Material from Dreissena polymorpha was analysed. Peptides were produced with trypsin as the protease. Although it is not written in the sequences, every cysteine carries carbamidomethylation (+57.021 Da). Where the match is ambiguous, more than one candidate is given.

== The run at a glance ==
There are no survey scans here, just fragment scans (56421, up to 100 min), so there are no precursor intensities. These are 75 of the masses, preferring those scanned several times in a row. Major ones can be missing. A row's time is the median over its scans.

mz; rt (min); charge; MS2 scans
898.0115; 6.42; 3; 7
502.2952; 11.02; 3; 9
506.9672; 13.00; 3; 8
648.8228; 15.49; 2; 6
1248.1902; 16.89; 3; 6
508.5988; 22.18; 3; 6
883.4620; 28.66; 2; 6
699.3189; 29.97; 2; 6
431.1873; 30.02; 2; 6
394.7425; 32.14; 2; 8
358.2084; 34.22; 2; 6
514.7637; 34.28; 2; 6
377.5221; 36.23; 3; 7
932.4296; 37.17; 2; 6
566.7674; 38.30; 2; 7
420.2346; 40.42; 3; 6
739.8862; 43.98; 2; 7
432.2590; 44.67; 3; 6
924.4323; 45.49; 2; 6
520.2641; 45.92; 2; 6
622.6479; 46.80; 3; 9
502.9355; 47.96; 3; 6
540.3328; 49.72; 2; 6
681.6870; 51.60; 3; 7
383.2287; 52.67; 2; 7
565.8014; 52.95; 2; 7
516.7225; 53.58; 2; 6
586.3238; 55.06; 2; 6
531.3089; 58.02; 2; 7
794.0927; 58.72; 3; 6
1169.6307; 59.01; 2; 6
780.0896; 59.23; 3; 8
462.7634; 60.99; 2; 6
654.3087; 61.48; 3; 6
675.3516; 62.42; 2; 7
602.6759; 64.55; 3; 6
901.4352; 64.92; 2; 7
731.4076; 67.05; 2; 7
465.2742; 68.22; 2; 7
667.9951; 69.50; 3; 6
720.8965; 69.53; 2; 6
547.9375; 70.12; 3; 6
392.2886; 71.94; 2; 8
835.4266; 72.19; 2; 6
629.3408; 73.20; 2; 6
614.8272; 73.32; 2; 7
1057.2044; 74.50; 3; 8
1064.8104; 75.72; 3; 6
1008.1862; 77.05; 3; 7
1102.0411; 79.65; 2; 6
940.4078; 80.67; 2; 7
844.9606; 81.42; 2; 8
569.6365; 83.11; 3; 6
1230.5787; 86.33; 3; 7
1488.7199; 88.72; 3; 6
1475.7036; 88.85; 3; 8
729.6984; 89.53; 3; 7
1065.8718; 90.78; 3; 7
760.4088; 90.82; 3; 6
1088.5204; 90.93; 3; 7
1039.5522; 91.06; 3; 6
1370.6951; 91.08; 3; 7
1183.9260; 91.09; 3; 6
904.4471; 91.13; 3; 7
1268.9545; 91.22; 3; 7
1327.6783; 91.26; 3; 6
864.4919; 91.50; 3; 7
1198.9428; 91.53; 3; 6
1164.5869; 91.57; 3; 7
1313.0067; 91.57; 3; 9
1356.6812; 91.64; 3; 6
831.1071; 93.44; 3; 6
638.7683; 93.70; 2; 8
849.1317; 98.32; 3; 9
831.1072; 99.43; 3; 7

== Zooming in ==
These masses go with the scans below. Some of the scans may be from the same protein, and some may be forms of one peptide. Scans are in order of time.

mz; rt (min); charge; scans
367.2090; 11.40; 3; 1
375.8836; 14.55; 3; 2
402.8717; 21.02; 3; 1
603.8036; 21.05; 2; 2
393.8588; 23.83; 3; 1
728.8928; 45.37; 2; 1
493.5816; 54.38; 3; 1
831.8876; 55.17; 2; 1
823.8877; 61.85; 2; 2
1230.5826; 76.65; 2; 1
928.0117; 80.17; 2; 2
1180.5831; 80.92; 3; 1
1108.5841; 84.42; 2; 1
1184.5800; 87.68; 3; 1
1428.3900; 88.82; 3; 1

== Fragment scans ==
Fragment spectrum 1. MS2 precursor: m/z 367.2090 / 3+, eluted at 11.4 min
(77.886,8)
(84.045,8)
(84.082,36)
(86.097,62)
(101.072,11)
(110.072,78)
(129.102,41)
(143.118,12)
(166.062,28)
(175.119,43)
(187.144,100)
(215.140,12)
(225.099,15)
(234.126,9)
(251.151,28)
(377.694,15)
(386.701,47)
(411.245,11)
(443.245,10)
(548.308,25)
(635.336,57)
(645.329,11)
Peak labels: 175.119 = y1 +R; 411.245 = y3 +VH; 548.308 = y4 +H; 635.336 = y5 +S; 386.701 = y6 2+ +H; 443.245 = y7 2+ +I; 215.140 = b2 +TL; 377.694 = y6-H2O 2+; 187.144 = a2; 225.099 = HS internal; 251.151 = IH internal; 86.097 = imm(L/I); 110.072 = imm(H)
Peptide: TLIHSHVHR
Certainty: secure, 99%
Close rivals: none close

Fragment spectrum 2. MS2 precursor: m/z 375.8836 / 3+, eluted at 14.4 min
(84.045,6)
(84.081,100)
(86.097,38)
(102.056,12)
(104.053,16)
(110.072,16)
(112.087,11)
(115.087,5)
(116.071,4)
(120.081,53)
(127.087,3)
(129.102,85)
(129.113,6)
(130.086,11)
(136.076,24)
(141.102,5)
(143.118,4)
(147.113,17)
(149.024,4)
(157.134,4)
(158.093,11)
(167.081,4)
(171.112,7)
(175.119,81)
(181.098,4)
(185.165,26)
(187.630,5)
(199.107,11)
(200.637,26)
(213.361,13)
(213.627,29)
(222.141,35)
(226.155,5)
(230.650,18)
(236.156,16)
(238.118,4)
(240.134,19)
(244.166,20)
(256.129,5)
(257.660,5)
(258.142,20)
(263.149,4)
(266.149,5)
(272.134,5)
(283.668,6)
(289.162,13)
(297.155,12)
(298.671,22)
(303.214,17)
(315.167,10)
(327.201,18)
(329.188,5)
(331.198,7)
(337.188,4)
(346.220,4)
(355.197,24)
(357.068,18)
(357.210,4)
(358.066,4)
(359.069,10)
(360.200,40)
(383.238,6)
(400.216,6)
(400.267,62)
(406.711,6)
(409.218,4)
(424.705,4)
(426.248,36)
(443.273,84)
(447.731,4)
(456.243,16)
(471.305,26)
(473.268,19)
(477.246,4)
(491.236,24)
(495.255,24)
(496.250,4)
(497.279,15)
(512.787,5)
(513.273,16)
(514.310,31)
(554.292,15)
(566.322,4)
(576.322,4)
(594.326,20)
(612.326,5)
Peak labels: 175.119 = y1 +R; 346.220 = y2 +K(+43.01); 443.273 = y3 +P; 222.141 = y3 2+; 514.310 = y4 +A; 257.660 = y4 2+; 258.142 = b2 +EK; 355.197 = b3 +P; 456.243 = b4 +T; 513.273 = b5 +G; 612.326 = b6 +V; 158.093 = y1-NH3; 329.188 = y2-NH3; 426.248 = y3-NH3; 213.627 = y3-NH3 2+; 497.279 = y4-NH3; 240.134 = b2-H2O; 337.188 = b3-H2O; 495.255 = b5-H2O; 496.250 = b5-NH3; 594.326 = b6-H2O; 102.056 = a1; 327.201 = a3; 238.118 = PTG-H2O internal; 256.129 = PTG internal; 84.045 = imm(E-H2O); 84.081 = imm(K-NH3); 112.087 = imm(R-NH3); 129.113 = imm(R)
Peptide: EKPTGVAPK(+43.01)R
Certainty: probable, 90%
Close rivals: none close

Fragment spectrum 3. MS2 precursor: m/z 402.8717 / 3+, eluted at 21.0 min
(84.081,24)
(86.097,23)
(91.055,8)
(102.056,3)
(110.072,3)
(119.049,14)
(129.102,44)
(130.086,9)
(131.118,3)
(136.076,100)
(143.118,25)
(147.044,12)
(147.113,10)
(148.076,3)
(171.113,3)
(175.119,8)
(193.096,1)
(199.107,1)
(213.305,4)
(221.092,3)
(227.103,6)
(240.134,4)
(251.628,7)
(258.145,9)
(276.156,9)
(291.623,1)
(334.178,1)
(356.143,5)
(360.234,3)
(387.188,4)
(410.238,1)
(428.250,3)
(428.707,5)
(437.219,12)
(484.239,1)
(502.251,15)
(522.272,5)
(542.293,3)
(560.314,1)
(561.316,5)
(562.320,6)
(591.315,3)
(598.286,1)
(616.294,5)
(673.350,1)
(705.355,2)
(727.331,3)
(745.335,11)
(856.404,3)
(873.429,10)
Peak labels: 147.113 = y1 +K; 276.156 = y2 +E; 502.251 = y4 +PE; 251.628 = y4 2+; 616.294 = y5 +N; 745.335 = y6 +E; 873.429 = y7 +K; 437.219 = y7 2+; 522.272 = y9 2+ +GI; 221.092 = b2 +YG; 334.178 = b3 +I; 591.315 = b5 +KE; 705.355 = b6 +N; 129.102 = y1-H2O; 130.086 = y1-NH3; 258.145 = y2-H2O; 387.188 = y3-H2O; 484.239 = y4-H2O; 598.286 = y5-H2O; 727.331 = y6-H2O; 856.404 = y7-NH3; 428.707 = y7-NH3 2+; 193.096 = a2; 143.118 = GI-CO internal; 171.113 = GI internal; 199.107 = PE-CO internal; 227.103 = PE internal; 356.143 = PEE internal; 428.250 = GIKE internal; 84.081 = imm(K-NH3); 86.097 = imm(L/I); 102.056 = imm(E); 136.076 = imm(Y)
Peptide: YGIKENPEEK
Certainty: secure, 99%
Close rivals: none close

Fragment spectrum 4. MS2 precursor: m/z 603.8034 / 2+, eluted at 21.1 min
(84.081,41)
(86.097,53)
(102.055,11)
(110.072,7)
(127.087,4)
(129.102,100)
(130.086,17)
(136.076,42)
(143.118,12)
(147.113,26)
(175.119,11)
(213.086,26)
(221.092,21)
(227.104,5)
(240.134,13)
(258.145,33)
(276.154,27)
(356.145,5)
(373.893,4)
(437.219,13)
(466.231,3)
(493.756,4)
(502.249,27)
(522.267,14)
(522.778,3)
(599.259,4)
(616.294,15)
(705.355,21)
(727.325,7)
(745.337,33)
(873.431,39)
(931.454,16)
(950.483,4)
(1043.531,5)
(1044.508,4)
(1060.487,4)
The same neutral mass as scan 3, in a different charge state and at about the same time. The peaks in common include scan 3's y1, y2, y4, y5, y6, y7, y7 2+ and y9 2+.
Peak labels: 147.113 = y1 +K; 276.154 = y2 +E; 502.249 = y4 +PE; 616.294 = y5 +N; 745.337 = y6 +E; 873.431 = y7 +K; 437.219 = y7 2+; 493.756 = y8 2+ +I; 1043.531 = y9 +G; 522.267 = y9 2+; 221.092 = b2 +YG; 705.355 = b6; 931.454 = b8 +PE; 466.231 = b8 2+; 1060.487 = b9 +E; 129.102 = y1-H2O; 130.086 = y1-NH3; 258.145 = y2-H2O; 599.259 = y5-NH3; 727.325 = y6-H2O; 227.104 = PE internal; 356.145 = PEE internal; 84.081 = imm(K-NH3); 86.097 = imm(L/I); 102.055 = imm(E); 136.076 = imm(Y)
Peptide: YGIKENPEEK
Certainty: secure, 99%
Close rivals: none close

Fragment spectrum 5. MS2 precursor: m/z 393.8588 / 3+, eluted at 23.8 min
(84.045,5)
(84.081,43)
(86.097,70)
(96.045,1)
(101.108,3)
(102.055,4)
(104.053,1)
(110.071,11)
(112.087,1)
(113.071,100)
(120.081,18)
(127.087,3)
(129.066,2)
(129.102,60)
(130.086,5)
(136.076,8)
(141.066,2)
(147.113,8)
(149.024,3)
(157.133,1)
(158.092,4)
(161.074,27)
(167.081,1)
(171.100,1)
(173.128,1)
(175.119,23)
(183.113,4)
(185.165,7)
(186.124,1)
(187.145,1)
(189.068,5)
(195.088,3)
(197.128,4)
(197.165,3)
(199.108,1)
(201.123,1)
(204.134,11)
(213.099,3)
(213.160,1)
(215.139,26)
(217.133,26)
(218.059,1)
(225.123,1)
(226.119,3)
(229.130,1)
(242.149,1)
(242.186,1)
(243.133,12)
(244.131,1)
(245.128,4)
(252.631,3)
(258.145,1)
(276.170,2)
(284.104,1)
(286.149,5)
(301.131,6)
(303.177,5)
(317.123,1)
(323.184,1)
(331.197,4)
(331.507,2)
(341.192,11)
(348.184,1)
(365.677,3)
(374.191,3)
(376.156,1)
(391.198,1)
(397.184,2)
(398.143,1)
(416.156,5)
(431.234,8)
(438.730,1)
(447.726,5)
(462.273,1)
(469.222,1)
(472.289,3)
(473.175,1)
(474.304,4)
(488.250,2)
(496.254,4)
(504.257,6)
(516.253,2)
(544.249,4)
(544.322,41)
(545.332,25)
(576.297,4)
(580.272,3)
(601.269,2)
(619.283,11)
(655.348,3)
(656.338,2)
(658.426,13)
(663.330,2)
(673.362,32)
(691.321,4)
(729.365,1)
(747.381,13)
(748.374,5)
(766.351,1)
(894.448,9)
Peak labels: 147.113 = y1 +K; 204.134 = y2 +G; 341.192 = y3 +H; 171.100 = y3 2+; 504.257 = y4 +Y; 252.631 = y4 2+; 619.283 = y5 +D; 747.381 = y6 +K; 374.191 = y6 2+; 894.448 = y7 +F; 447.726 = y7 2+; 496.254 = y8 2+ +P; 189.068 = b2 +GM; 129.102 = y1-H2O; 130.086 = y1-NH3; 186.124 = y2-H2O; 323.184 = y3-H2O; 601.269 = y5-H2O; 729.365 = y6-H2O; 365.677 = y6-NH3 2+; 161.074 = a2; 391.198 = FKD internal; 416.156 = DYH internal; 473.175 = DYHG internal; 488.250 = PFKD internal; 544.249 = KDYH internal; 84.081 = imm(K-NH3); 101.108 = imm(K); 104.053 = imm(M); 110.071 = imm(H); 120.081 = imm(F); 136.076 = imm(Y)
Peptide: GMPFKDYHGK
Certainty: secure, 99%
Close rivals: none close

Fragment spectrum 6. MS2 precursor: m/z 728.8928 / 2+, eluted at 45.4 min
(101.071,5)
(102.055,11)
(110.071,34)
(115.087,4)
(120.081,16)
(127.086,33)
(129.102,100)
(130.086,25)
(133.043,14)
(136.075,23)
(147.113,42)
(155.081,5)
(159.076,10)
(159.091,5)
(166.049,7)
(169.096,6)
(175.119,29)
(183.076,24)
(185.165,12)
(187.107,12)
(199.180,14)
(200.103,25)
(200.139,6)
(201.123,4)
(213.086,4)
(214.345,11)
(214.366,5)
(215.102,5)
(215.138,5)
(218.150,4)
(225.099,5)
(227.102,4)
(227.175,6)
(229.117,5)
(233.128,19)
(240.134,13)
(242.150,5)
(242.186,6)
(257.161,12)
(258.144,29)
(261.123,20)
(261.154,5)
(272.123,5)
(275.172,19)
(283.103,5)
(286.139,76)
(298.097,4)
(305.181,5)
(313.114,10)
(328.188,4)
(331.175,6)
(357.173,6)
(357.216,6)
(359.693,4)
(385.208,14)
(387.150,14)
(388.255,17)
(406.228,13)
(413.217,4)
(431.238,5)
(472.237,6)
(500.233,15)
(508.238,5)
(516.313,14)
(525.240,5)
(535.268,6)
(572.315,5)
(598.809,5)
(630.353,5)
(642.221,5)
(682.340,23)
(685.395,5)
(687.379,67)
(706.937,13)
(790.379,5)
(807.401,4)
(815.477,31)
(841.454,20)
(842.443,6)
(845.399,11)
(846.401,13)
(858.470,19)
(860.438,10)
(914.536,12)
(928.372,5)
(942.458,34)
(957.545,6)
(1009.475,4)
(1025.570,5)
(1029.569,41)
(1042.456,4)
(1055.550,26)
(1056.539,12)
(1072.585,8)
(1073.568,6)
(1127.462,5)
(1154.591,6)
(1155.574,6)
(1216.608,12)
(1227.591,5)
Peak labels: 147.113 = y1 +K; 275.172 = y2 +Q; 388.255 = y3 +I; 516.313 = y5 +GA; 630.353 = y6 +N; 687.379 = y7 +G; 858.470 = y8 +K(+43.01); 957.545 = y9 +V; 1072.585 = y10 +D; 286.139 = b3 +GDI; 385.208 = b4 +V; 500.233 = b5 +D; 535.268 = b11 2+; 129.102 = y1-H2O; 130.086 = y1-NH3; 257.161 = y2-H2O; 841.454 = y8-NH3; 1055.550 = y10-NH3; 258.144 = a3; 472.237 = a5; 242.150 = GAI internal; 328.188 = DIV internal; 101.071 = imm(Q)
Peptide: GDIVDVK(+43.01)GNGAIQK
Certainty: probable, 90%
Close rivals: none close

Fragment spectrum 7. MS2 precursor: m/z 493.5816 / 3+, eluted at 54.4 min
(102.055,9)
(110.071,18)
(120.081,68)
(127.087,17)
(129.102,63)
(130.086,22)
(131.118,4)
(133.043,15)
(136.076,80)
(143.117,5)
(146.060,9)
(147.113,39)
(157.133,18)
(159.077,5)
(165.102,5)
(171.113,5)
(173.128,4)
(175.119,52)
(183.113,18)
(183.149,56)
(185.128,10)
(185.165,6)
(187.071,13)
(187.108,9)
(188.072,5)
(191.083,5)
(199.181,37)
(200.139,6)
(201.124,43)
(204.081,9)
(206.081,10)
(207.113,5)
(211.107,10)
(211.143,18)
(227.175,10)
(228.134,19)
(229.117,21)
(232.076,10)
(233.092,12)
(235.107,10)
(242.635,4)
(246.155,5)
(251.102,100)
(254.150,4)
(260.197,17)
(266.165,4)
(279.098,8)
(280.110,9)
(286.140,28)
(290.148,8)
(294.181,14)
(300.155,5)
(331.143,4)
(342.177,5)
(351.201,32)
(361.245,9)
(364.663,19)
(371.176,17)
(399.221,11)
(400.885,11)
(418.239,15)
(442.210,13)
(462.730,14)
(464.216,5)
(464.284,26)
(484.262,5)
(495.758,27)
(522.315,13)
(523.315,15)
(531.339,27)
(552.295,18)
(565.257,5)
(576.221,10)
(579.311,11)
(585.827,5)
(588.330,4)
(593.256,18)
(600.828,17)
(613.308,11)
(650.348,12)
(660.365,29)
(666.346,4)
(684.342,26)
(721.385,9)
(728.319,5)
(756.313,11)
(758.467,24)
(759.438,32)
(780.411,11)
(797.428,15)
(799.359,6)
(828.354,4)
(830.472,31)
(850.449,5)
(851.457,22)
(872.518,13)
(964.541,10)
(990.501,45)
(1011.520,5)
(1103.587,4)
Peak labels: 175.119 = y1 +R; 290.148 = y2 +D; 418.239 = y3 +K; 266.165 = y4 2+ +L; 660.365 = y5 +E; 759.438 = y6 +V; 830.472 = y7 +A; 990.501 = y8 +C; 495.758 = y8 2+; 1103.587 = y9 +L; 552.295 = y9 2+; 600.828 = y10 2+ +P; 400.885 = y10 3+; 279.098 = b2 +DY; 251.102 = a2; 300.155 = AVE internal; 331.143 = CAV internal; 371.176 = PLC internal; 442.210 = PLCA internal; 102.055 = imm(E); 133.043 = imm(C(cam)); 136.076 = imm(Y)
Peptide: DYPLCAVELKDR
Certainty: secure, 99%
Close rivals: none close

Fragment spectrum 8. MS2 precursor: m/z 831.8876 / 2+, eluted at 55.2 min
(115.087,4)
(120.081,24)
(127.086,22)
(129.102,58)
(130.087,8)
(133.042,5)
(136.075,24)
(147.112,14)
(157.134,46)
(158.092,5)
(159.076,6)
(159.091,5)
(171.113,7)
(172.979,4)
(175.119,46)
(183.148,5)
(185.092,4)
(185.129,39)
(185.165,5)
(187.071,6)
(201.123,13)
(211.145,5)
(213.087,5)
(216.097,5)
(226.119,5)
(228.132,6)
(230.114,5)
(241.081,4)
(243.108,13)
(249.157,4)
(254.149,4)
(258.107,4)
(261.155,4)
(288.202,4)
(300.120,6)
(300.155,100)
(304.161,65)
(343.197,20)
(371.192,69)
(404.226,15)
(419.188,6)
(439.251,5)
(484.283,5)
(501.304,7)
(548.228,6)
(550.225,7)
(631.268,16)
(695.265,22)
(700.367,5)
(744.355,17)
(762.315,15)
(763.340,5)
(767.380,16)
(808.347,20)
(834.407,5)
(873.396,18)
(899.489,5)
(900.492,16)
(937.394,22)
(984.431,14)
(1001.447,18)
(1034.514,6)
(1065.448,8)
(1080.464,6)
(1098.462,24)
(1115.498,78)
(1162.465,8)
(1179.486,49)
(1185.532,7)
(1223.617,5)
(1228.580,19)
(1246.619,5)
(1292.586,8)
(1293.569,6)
Peak labels: 175.119 = y1 +R; 304.161 = y2 +E; 419.188 = y3 +D; 548.228 = y4 +E; 695.265 = y5 +M(+15.99); 808.347 = y6 +I; 937.394 = y7 +E; 1065.448 = y8 +Q; 1179.486 = y9 +N; 1292.586 = y10 +I; 185.129 = b2 +AL; 300.155 = b3 +D; 371.192 = b4 +A; 158.092 = y1-NH3; 631.268 = y5-CH4SO; 744.355 = y6-CH4SO; 873.396 = y7-CH4SO; 1001.447 = y8-CH4SO; 1115.498 = y9-CH4SO; 1162.465 = y9-NH3; 1228.580 = y10-CH4SO; 157.134 = a2; 343.197 = a4; 159.076 = DA-CO internal; 187.071 = DA internal; 228.132 = IN internal; 230.114 = QE-CO internal; 243.108 = NQ internal; 258.107 = QE internal
Peptide: ALDAINQEIM(+15.99)EDER
Certainty: secure, 99%
Close rivals: none close

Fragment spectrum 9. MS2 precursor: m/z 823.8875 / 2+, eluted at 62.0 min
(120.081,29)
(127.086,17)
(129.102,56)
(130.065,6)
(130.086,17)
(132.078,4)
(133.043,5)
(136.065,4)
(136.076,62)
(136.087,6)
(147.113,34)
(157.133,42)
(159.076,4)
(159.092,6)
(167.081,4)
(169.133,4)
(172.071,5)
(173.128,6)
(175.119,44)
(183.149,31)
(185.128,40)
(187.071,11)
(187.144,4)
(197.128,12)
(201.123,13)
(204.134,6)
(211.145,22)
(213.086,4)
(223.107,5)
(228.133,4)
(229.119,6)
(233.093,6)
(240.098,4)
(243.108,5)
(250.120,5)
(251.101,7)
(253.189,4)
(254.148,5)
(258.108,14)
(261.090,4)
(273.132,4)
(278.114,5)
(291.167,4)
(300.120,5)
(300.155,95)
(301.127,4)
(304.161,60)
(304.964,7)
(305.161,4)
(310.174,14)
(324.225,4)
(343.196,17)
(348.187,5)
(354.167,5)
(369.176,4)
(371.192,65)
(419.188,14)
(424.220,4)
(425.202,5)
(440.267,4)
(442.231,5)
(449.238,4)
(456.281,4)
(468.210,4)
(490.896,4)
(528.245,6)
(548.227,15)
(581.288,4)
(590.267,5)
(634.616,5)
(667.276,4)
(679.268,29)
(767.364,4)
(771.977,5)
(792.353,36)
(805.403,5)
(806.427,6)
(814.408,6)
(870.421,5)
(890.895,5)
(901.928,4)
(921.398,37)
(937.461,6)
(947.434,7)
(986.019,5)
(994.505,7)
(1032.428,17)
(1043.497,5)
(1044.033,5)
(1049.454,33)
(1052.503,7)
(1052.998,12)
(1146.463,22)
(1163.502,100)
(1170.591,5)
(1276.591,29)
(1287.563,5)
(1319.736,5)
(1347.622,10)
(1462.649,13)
Compared with scan 8, the neutral mass is about 16.00 Da lighter. Recurring here: scan 8's b2, b3, b4, y1, y2, y3 and y4. Moved by the same mass: scan 8's y5 to 679.268, y6 to 792.353, y7 to 921.398, y8 to 1049.454, y9 to 1163.502.
Peak labels: 175.119 = y1 +R; 304.161 = y2 +E; 419.188 = y3 +D; 548.227 = y4 +E; 679.268 = y5 +M; 792.353 = y6 +I; 921.398 = y7 +E; 1049.454 = y8 +Q; 1163.502 = y9 +N; 1276.591 = y10 +I; 1347.622 = y11 +A; 1462.649 = y12 +D; 185.128 = b2 +AL; 300.155 = b3 +D; 371.192 = b4 +A; 1032.428 = y8-NH3; 1146.463 = y9-NH3; 581.288 = b6-NH3; 157.133 = a2; 343.196 = a4; 159.076 = DA-CO internal; 187.071 = DA internal; 201.123 = LD-CO internal; 228.133 = IN internal; 229.119 = LD internal; 233.093 = ME-CO internal; 240.098 = QE-H2O internal; 243.108 = NQ internal; 258.108 = QE internal; 261.090 = ME internal
Peptide: ALDAINQEIMEDER
Certainty: secure, 99%
Close rivals: none close

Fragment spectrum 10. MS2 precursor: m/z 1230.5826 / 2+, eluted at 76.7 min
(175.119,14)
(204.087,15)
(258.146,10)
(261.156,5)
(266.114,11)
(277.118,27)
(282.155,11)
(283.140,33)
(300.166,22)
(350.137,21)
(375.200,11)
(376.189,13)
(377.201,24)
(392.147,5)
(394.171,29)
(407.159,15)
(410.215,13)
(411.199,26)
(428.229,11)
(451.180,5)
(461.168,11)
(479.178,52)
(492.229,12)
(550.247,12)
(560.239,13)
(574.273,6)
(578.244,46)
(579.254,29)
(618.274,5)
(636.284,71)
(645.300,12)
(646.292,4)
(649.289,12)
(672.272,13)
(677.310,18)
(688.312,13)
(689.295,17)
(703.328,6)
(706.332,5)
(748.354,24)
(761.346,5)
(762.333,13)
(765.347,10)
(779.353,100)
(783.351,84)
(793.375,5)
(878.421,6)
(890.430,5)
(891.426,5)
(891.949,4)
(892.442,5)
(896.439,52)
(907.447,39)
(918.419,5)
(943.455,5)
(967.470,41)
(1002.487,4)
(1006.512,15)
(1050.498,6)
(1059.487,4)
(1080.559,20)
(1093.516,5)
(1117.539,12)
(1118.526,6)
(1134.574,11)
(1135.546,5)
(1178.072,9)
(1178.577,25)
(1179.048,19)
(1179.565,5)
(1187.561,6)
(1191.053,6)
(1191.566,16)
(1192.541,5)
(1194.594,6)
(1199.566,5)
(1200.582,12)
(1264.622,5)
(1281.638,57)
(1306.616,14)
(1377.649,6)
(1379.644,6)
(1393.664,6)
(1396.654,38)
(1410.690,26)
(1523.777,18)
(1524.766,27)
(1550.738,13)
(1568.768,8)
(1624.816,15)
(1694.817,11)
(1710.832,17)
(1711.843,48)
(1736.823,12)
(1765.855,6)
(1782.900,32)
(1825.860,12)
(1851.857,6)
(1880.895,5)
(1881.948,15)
Peak labels: no assignments
Peptide: unknown

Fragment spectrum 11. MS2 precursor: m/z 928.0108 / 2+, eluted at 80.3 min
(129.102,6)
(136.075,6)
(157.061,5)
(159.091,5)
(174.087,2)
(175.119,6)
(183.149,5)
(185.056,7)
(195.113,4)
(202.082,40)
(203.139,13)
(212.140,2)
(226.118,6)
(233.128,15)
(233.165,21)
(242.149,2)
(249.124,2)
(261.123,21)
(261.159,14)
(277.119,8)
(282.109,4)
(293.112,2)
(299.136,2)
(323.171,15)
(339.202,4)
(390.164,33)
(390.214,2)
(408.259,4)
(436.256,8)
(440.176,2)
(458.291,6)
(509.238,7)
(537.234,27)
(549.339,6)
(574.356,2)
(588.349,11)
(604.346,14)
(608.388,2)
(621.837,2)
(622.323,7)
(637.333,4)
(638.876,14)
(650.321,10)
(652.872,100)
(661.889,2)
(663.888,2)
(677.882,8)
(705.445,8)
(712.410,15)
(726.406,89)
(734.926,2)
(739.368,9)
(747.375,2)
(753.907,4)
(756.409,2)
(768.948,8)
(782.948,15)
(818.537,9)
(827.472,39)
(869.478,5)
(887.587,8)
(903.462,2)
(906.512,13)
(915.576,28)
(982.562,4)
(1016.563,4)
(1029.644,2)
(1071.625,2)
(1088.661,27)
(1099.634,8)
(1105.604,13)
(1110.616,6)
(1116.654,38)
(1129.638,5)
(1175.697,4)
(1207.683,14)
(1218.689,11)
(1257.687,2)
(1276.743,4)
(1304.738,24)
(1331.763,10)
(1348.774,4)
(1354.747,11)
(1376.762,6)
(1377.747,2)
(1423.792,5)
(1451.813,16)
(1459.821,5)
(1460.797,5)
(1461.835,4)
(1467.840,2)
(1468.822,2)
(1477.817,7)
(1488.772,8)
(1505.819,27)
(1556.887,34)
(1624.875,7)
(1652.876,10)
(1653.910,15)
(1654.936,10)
Peak labels: 203.139 = y2 +IA; 739.368 = y6; 1105.604 = y9 +RPI; 1218.689 = y10 +L; 1331.763 = y11 +I; 1459.821 = y12 +Q; 1556.887 = y13 +P; 827.472 = y14 2+ +P; 202.082 = b2 +SN; 299.136 = b3 +P; 637.333 = b6 +PQI; 906.512 = b8 +LR; 1116.654 = b10 +PI; 1376.762 = b12 +PY; 1505.819 = b13 +E; 1652.876 = b14 +F; 185.056 = b2-NH3; 282.109 = b3-NH3; 1099.634 = b10-NH3; 1488.772 = b13-NH3; 174.087 = a2; 1088.661 = a10; 1348.774 = a12; 1477.817 = a13; 1624.875 = a14; 323.171 = PPQ internal; 339.202 = PQI internal; 390.164 = PYE internal; 436.256 = PPQI internal; 537.234 = PYEF internal; 549.339 = PPQIL internal; 608.388 = PQILR internal; 650.321 = PYEFI internal; 705.445 = PPQILR internal; 747.375 = PIPYEF internal; 136.075 = imm(Y)
Peptide: SNPPQILRPIPYEFIA
Certainty: secure, 99%
Close rivals: none close

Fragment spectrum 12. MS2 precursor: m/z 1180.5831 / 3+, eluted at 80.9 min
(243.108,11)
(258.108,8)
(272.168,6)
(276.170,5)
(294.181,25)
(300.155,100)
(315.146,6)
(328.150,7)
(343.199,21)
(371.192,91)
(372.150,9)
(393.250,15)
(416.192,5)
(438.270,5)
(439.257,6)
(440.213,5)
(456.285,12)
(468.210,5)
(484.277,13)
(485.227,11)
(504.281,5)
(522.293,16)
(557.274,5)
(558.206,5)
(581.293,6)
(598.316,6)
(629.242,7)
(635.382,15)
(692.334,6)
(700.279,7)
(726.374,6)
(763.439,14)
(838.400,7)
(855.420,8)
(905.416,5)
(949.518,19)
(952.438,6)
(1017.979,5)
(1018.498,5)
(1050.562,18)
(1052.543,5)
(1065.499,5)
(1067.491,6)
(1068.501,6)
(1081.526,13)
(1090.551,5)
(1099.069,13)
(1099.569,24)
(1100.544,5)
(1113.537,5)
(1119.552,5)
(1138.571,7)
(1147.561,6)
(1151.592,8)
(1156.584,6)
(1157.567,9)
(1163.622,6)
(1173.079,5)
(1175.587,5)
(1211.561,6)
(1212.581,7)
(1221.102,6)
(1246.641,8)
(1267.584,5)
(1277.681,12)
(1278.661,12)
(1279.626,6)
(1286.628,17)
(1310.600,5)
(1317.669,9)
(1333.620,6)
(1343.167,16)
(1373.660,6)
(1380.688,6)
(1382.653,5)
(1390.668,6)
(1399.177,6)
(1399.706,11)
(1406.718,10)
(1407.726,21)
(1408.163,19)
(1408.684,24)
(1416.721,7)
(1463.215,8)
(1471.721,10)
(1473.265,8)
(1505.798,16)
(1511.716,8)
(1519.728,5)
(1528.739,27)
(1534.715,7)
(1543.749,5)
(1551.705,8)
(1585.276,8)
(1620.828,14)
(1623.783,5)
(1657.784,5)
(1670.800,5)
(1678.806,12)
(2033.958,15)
Peak labels: 294.181 = y2 +FK; 393.250 = y3 +V; 522.293 = y4 +E; 635.382 = y5 +L; 763.439 = y6 +Q; 949.518 = y7 +W; 1050.562 = y8 +T; 1277.681 = y10 +NL; 1406.718 = y11 +E; 1505.798 = y12 +V; 1620.828 = y13 +D; 1099.069 = y17 2+; 1156.584 = y18 2+ +D; 1221.102 = y19 2+ +E; 1286.628 = y20 2+ +M; 1343.167 = y21 2+ +I; 1471.721 = y23 2+ +QE; 1528.739 = y24 2+ +N; 1585.276 = y25 2+ +I; 300.155 = b3 +ALD; 371.192 = b4 +A; 484.277 = b5 +I; 598.316 = b6 +N; 726.374 = b7 +Q; 855.420 = b8 +E; 1017.979 = b17 2+; 1623.783 = b27 2+; 276.170 = y2-H2O; 504.281 = y4-H2O; 1090.551 = y17-NH3 2+; 1212.581 = y19-NH3 2+; 1399.177 = y22-NH3 2+; 1463.215 = y23-NH3 2+; 1519.728 = y24-H2O 2+; 581.293 = b6-NH3; 838.400 = b8-NH3; 1081.526 = b10-H2O; 1211.561 = b11-NH3; 343.199 = a4; 456.285 = a5; 243.108 = NQ internal; 258.108 = QE internal; 315.146 = WQ internal; 372.150 = NQE internal; 416.192 = TWQ internal; 557.274 = WQLE internal; 1099.569 = y17 2+ M+1
Peptide: ALDAINQEIMEDERYKDVENLTWQLEVFK
Certainty: secure, 99%
Close rivals: none close

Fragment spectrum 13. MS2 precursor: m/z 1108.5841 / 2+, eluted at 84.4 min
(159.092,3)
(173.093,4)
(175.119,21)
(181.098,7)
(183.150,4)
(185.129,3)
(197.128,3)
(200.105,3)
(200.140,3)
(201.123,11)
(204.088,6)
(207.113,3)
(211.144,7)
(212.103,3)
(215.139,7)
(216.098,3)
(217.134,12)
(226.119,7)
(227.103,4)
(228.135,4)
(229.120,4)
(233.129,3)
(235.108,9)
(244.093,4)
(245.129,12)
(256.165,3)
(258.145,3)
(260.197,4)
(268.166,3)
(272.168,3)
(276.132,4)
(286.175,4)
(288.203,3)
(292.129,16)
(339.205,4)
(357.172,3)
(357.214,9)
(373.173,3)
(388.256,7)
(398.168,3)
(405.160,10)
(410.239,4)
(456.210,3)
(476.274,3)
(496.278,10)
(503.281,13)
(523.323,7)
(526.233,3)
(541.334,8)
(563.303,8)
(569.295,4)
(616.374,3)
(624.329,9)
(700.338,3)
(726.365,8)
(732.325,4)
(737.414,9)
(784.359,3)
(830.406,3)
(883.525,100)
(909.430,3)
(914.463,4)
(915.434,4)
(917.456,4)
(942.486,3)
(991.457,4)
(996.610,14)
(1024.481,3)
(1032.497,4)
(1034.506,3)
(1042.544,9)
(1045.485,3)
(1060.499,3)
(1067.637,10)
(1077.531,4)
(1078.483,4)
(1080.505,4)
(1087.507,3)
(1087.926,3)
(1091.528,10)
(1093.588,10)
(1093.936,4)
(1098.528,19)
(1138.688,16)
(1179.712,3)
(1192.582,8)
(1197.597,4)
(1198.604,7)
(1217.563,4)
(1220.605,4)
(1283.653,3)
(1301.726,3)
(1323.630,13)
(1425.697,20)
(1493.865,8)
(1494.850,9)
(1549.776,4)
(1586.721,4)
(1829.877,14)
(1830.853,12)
Peak labels: 260.197 = y2 +LK; 388.256 = y3 +Q; 503.281 = y4 +D; 616.374 = y5 +I; 883.525 = y8 +PGL; 996.610 = y9 +I; 1067.637 = y10 +A; 1138.688 = y11 +A; 1301.726 = y12 +Y; 235.108 = b2 +SF; 398.168 = b3 +Y; 526.233 = b4 +Q; 1078.483 = b8; 207.113 = a2; 256.165 = AAI internal; 268.166 = IPG internal; 339.205 = AIPG internal; 496.278 = PGLID internal
Peptide: SFYQFQNYAAIPGLIDQLK
Certainty: probable, 90%
Close rivals: none close

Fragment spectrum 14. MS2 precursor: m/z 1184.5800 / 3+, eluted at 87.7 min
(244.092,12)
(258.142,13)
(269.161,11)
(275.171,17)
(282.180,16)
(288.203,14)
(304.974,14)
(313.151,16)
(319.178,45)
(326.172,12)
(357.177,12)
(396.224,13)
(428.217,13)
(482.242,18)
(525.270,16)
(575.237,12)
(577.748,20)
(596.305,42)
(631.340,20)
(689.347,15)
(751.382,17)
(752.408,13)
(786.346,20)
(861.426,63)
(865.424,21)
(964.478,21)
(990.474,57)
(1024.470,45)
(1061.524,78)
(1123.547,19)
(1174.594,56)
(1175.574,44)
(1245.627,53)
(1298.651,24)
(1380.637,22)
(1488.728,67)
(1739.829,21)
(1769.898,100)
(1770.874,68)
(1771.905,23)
Peak labels: 275.171 = y2 +QK; 631.340 = y5 +ENI; 861.426 = y7 +TE; 990.474 = y8 +E; 1061.524 = y9 +A; 1174.594 = y10 +L; 1245.627 = y11 +A; 1488.728 = y13 +NE; 1769.898 = y16 +PAI; 319.178 = b2 +FK(+43.01); 482.242 = b3 +Y; 865.424 = b7; 577.748 = b9 2+ +CE; 1380.637 = b11 +LL; 258.142 = y2-NH3; 244.092 = NE internal; 282.180 = PAI internal; 313.151 = PNT internal; 357.177 = INE internal; 396.224 = PAIN internal; 428.217 = AINE internal; 525.270 = PAINE internal; 596.305 = PAINEA internal
Peptide: FK(+43.01)YPNTACELLTSDVPAINEALAETEENIQK
Certainty: uncertain, 40%
Close rivals: something unlisted (uncertain, 60%)

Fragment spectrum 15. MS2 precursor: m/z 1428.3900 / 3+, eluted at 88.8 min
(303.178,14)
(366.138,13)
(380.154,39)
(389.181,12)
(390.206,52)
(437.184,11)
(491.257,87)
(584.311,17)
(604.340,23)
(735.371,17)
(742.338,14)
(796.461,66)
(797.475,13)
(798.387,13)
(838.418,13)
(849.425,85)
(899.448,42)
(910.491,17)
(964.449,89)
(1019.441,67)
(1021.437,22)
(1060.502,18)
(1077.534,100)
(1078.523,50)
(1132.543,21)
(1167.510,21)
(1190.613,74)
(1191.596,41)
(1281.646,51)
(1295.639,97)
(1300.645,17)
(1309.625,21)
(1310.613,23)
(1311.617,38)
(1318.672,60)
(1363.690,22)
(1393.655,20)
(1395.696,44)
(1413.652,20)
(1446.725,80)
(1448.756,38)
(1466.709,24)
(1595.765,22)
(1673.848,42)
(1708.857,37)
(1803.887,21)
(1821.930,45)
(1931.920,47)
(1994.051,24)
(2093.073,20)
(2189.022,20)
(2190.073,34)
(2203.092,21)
Peak labels: 303.178 = y2 +QR; 390.206 = y3 +S; 491.257 = y4 +T; 604.340 = y5 +L; 735.371 = y6 +M; 849.425 = y7 +N; 964.449 = y8 +D; 1077.534 = y9 +L; 1190.613 = y10 +L; 1318.672 = y11 +Q; 1446.725 = y12 +Q; 1673.848 = y14 +NI; 1931.920 = y16 +EE; 2189.022 = y18 +EQ; 584.311 = b5; 796.461 = b7 +IV; 910.491 = b8 +N; 1281.646 = b11 +QQD; 1395.696 = b12 +N; 1466.709 = b13 +A; 1595.765 = b14 +E; 798.387 = b14 2+; 1708.857 = b15 +L; 1821.930 = b16 +L; 1994.051 = b18 +TA; 2093.073 = b19 +V; 1060.502 = y9-NH3; 1300.645 = y11-H2O; 1295.639 = b23-H2O 2+
Peptide: LGREQIVNQQDNAELLTAVEQEENIQQLLDNMLTSQR isolated at M+2
Certainty: secure, 98%
Close rivals: none close

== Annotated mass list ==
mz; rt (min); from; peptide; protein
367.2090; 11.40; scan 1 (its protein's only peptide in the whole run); TLIHSHVHR; CBS domain-containing protein (A0A9D4C3W4) (rests on one peptide)
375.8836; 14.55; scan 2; EKPTGVAPK(+43.01)R; EF-hand domain-containing protein (A0A9D4CHF6)
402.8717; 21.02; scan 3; YGIKENPEEK; EF-hand domain-containing protein (A0A9D4CHF6)
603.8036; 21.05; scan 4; YGIKENPEEK; EF-hand domain-containing protein (A0A9D4CHF6)
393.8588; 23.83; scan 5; GMPFKDYHGK; Large ribosomal subunit protein eL21 (A0A9D4QJP1)
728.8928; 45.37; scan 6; GDIVDVK(+43.01)GNGAIQK; Large ribosomal subunit protein eL21 (A0A9D4QJP1)
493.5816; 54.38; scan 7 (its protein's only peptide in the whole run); DYPLCAVELKDR; Nicastrin (A0A9D4MKG8) (rests on one peptide)
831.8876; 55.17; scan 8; ALDAINQEIM(+15.99)EDER; EF-hand domain-containing protein (A0A9D4CHF6)
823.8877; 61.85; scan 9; ALDAINQEIMEDER; EF-hand domain-containing protein (A0A9D4CHF6)
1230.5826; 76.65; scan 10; unlabelled; -
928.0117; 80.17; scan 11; SNPPQILRPIPYEFIA; Large ribosomal subunit protein eL21 (A0A9D4QJP1)
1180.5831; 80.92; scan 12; ALDAINQEIMEDERYKDVENLTWQLEVFK; EF-hand domain-containing protein (A0A9D4CHF6)
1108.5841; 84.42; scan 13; SFYQFQNYAAIPGLIDQLK; Exosome RNA helicase MTR4 (A0A9D4L2W0)
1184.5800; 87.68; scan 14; FK(+43.01)YPNTACELLTSDVPAINEALAETEENIQK (only a guess); Uncharacterized protein (A0A9D4N4K7), if the peptide is right
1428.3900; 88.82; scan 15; LGREQIVNQQDNAELLTAVEQEENIQQLLDNMLTSQR isolated at M+2; Uncharacterized protein (A0A9D4N4K7)

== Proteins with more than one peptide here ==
- Scans 2, 3, 4, 8, 9 and 12: 4 peptides of EF-hand domain-containing protein (DPMN_051188, A0A9D4CHF6). These scans cover residues 44-82 and 163-172 of its 178 residues.
- Scans 5, 6 and 11: 3 peptides of Large ribosomal subunit protein eL21 (DPMN_107316, A0A9D4QJP1). These scans cover residues 37-60 and 145-160 of its 160 residues.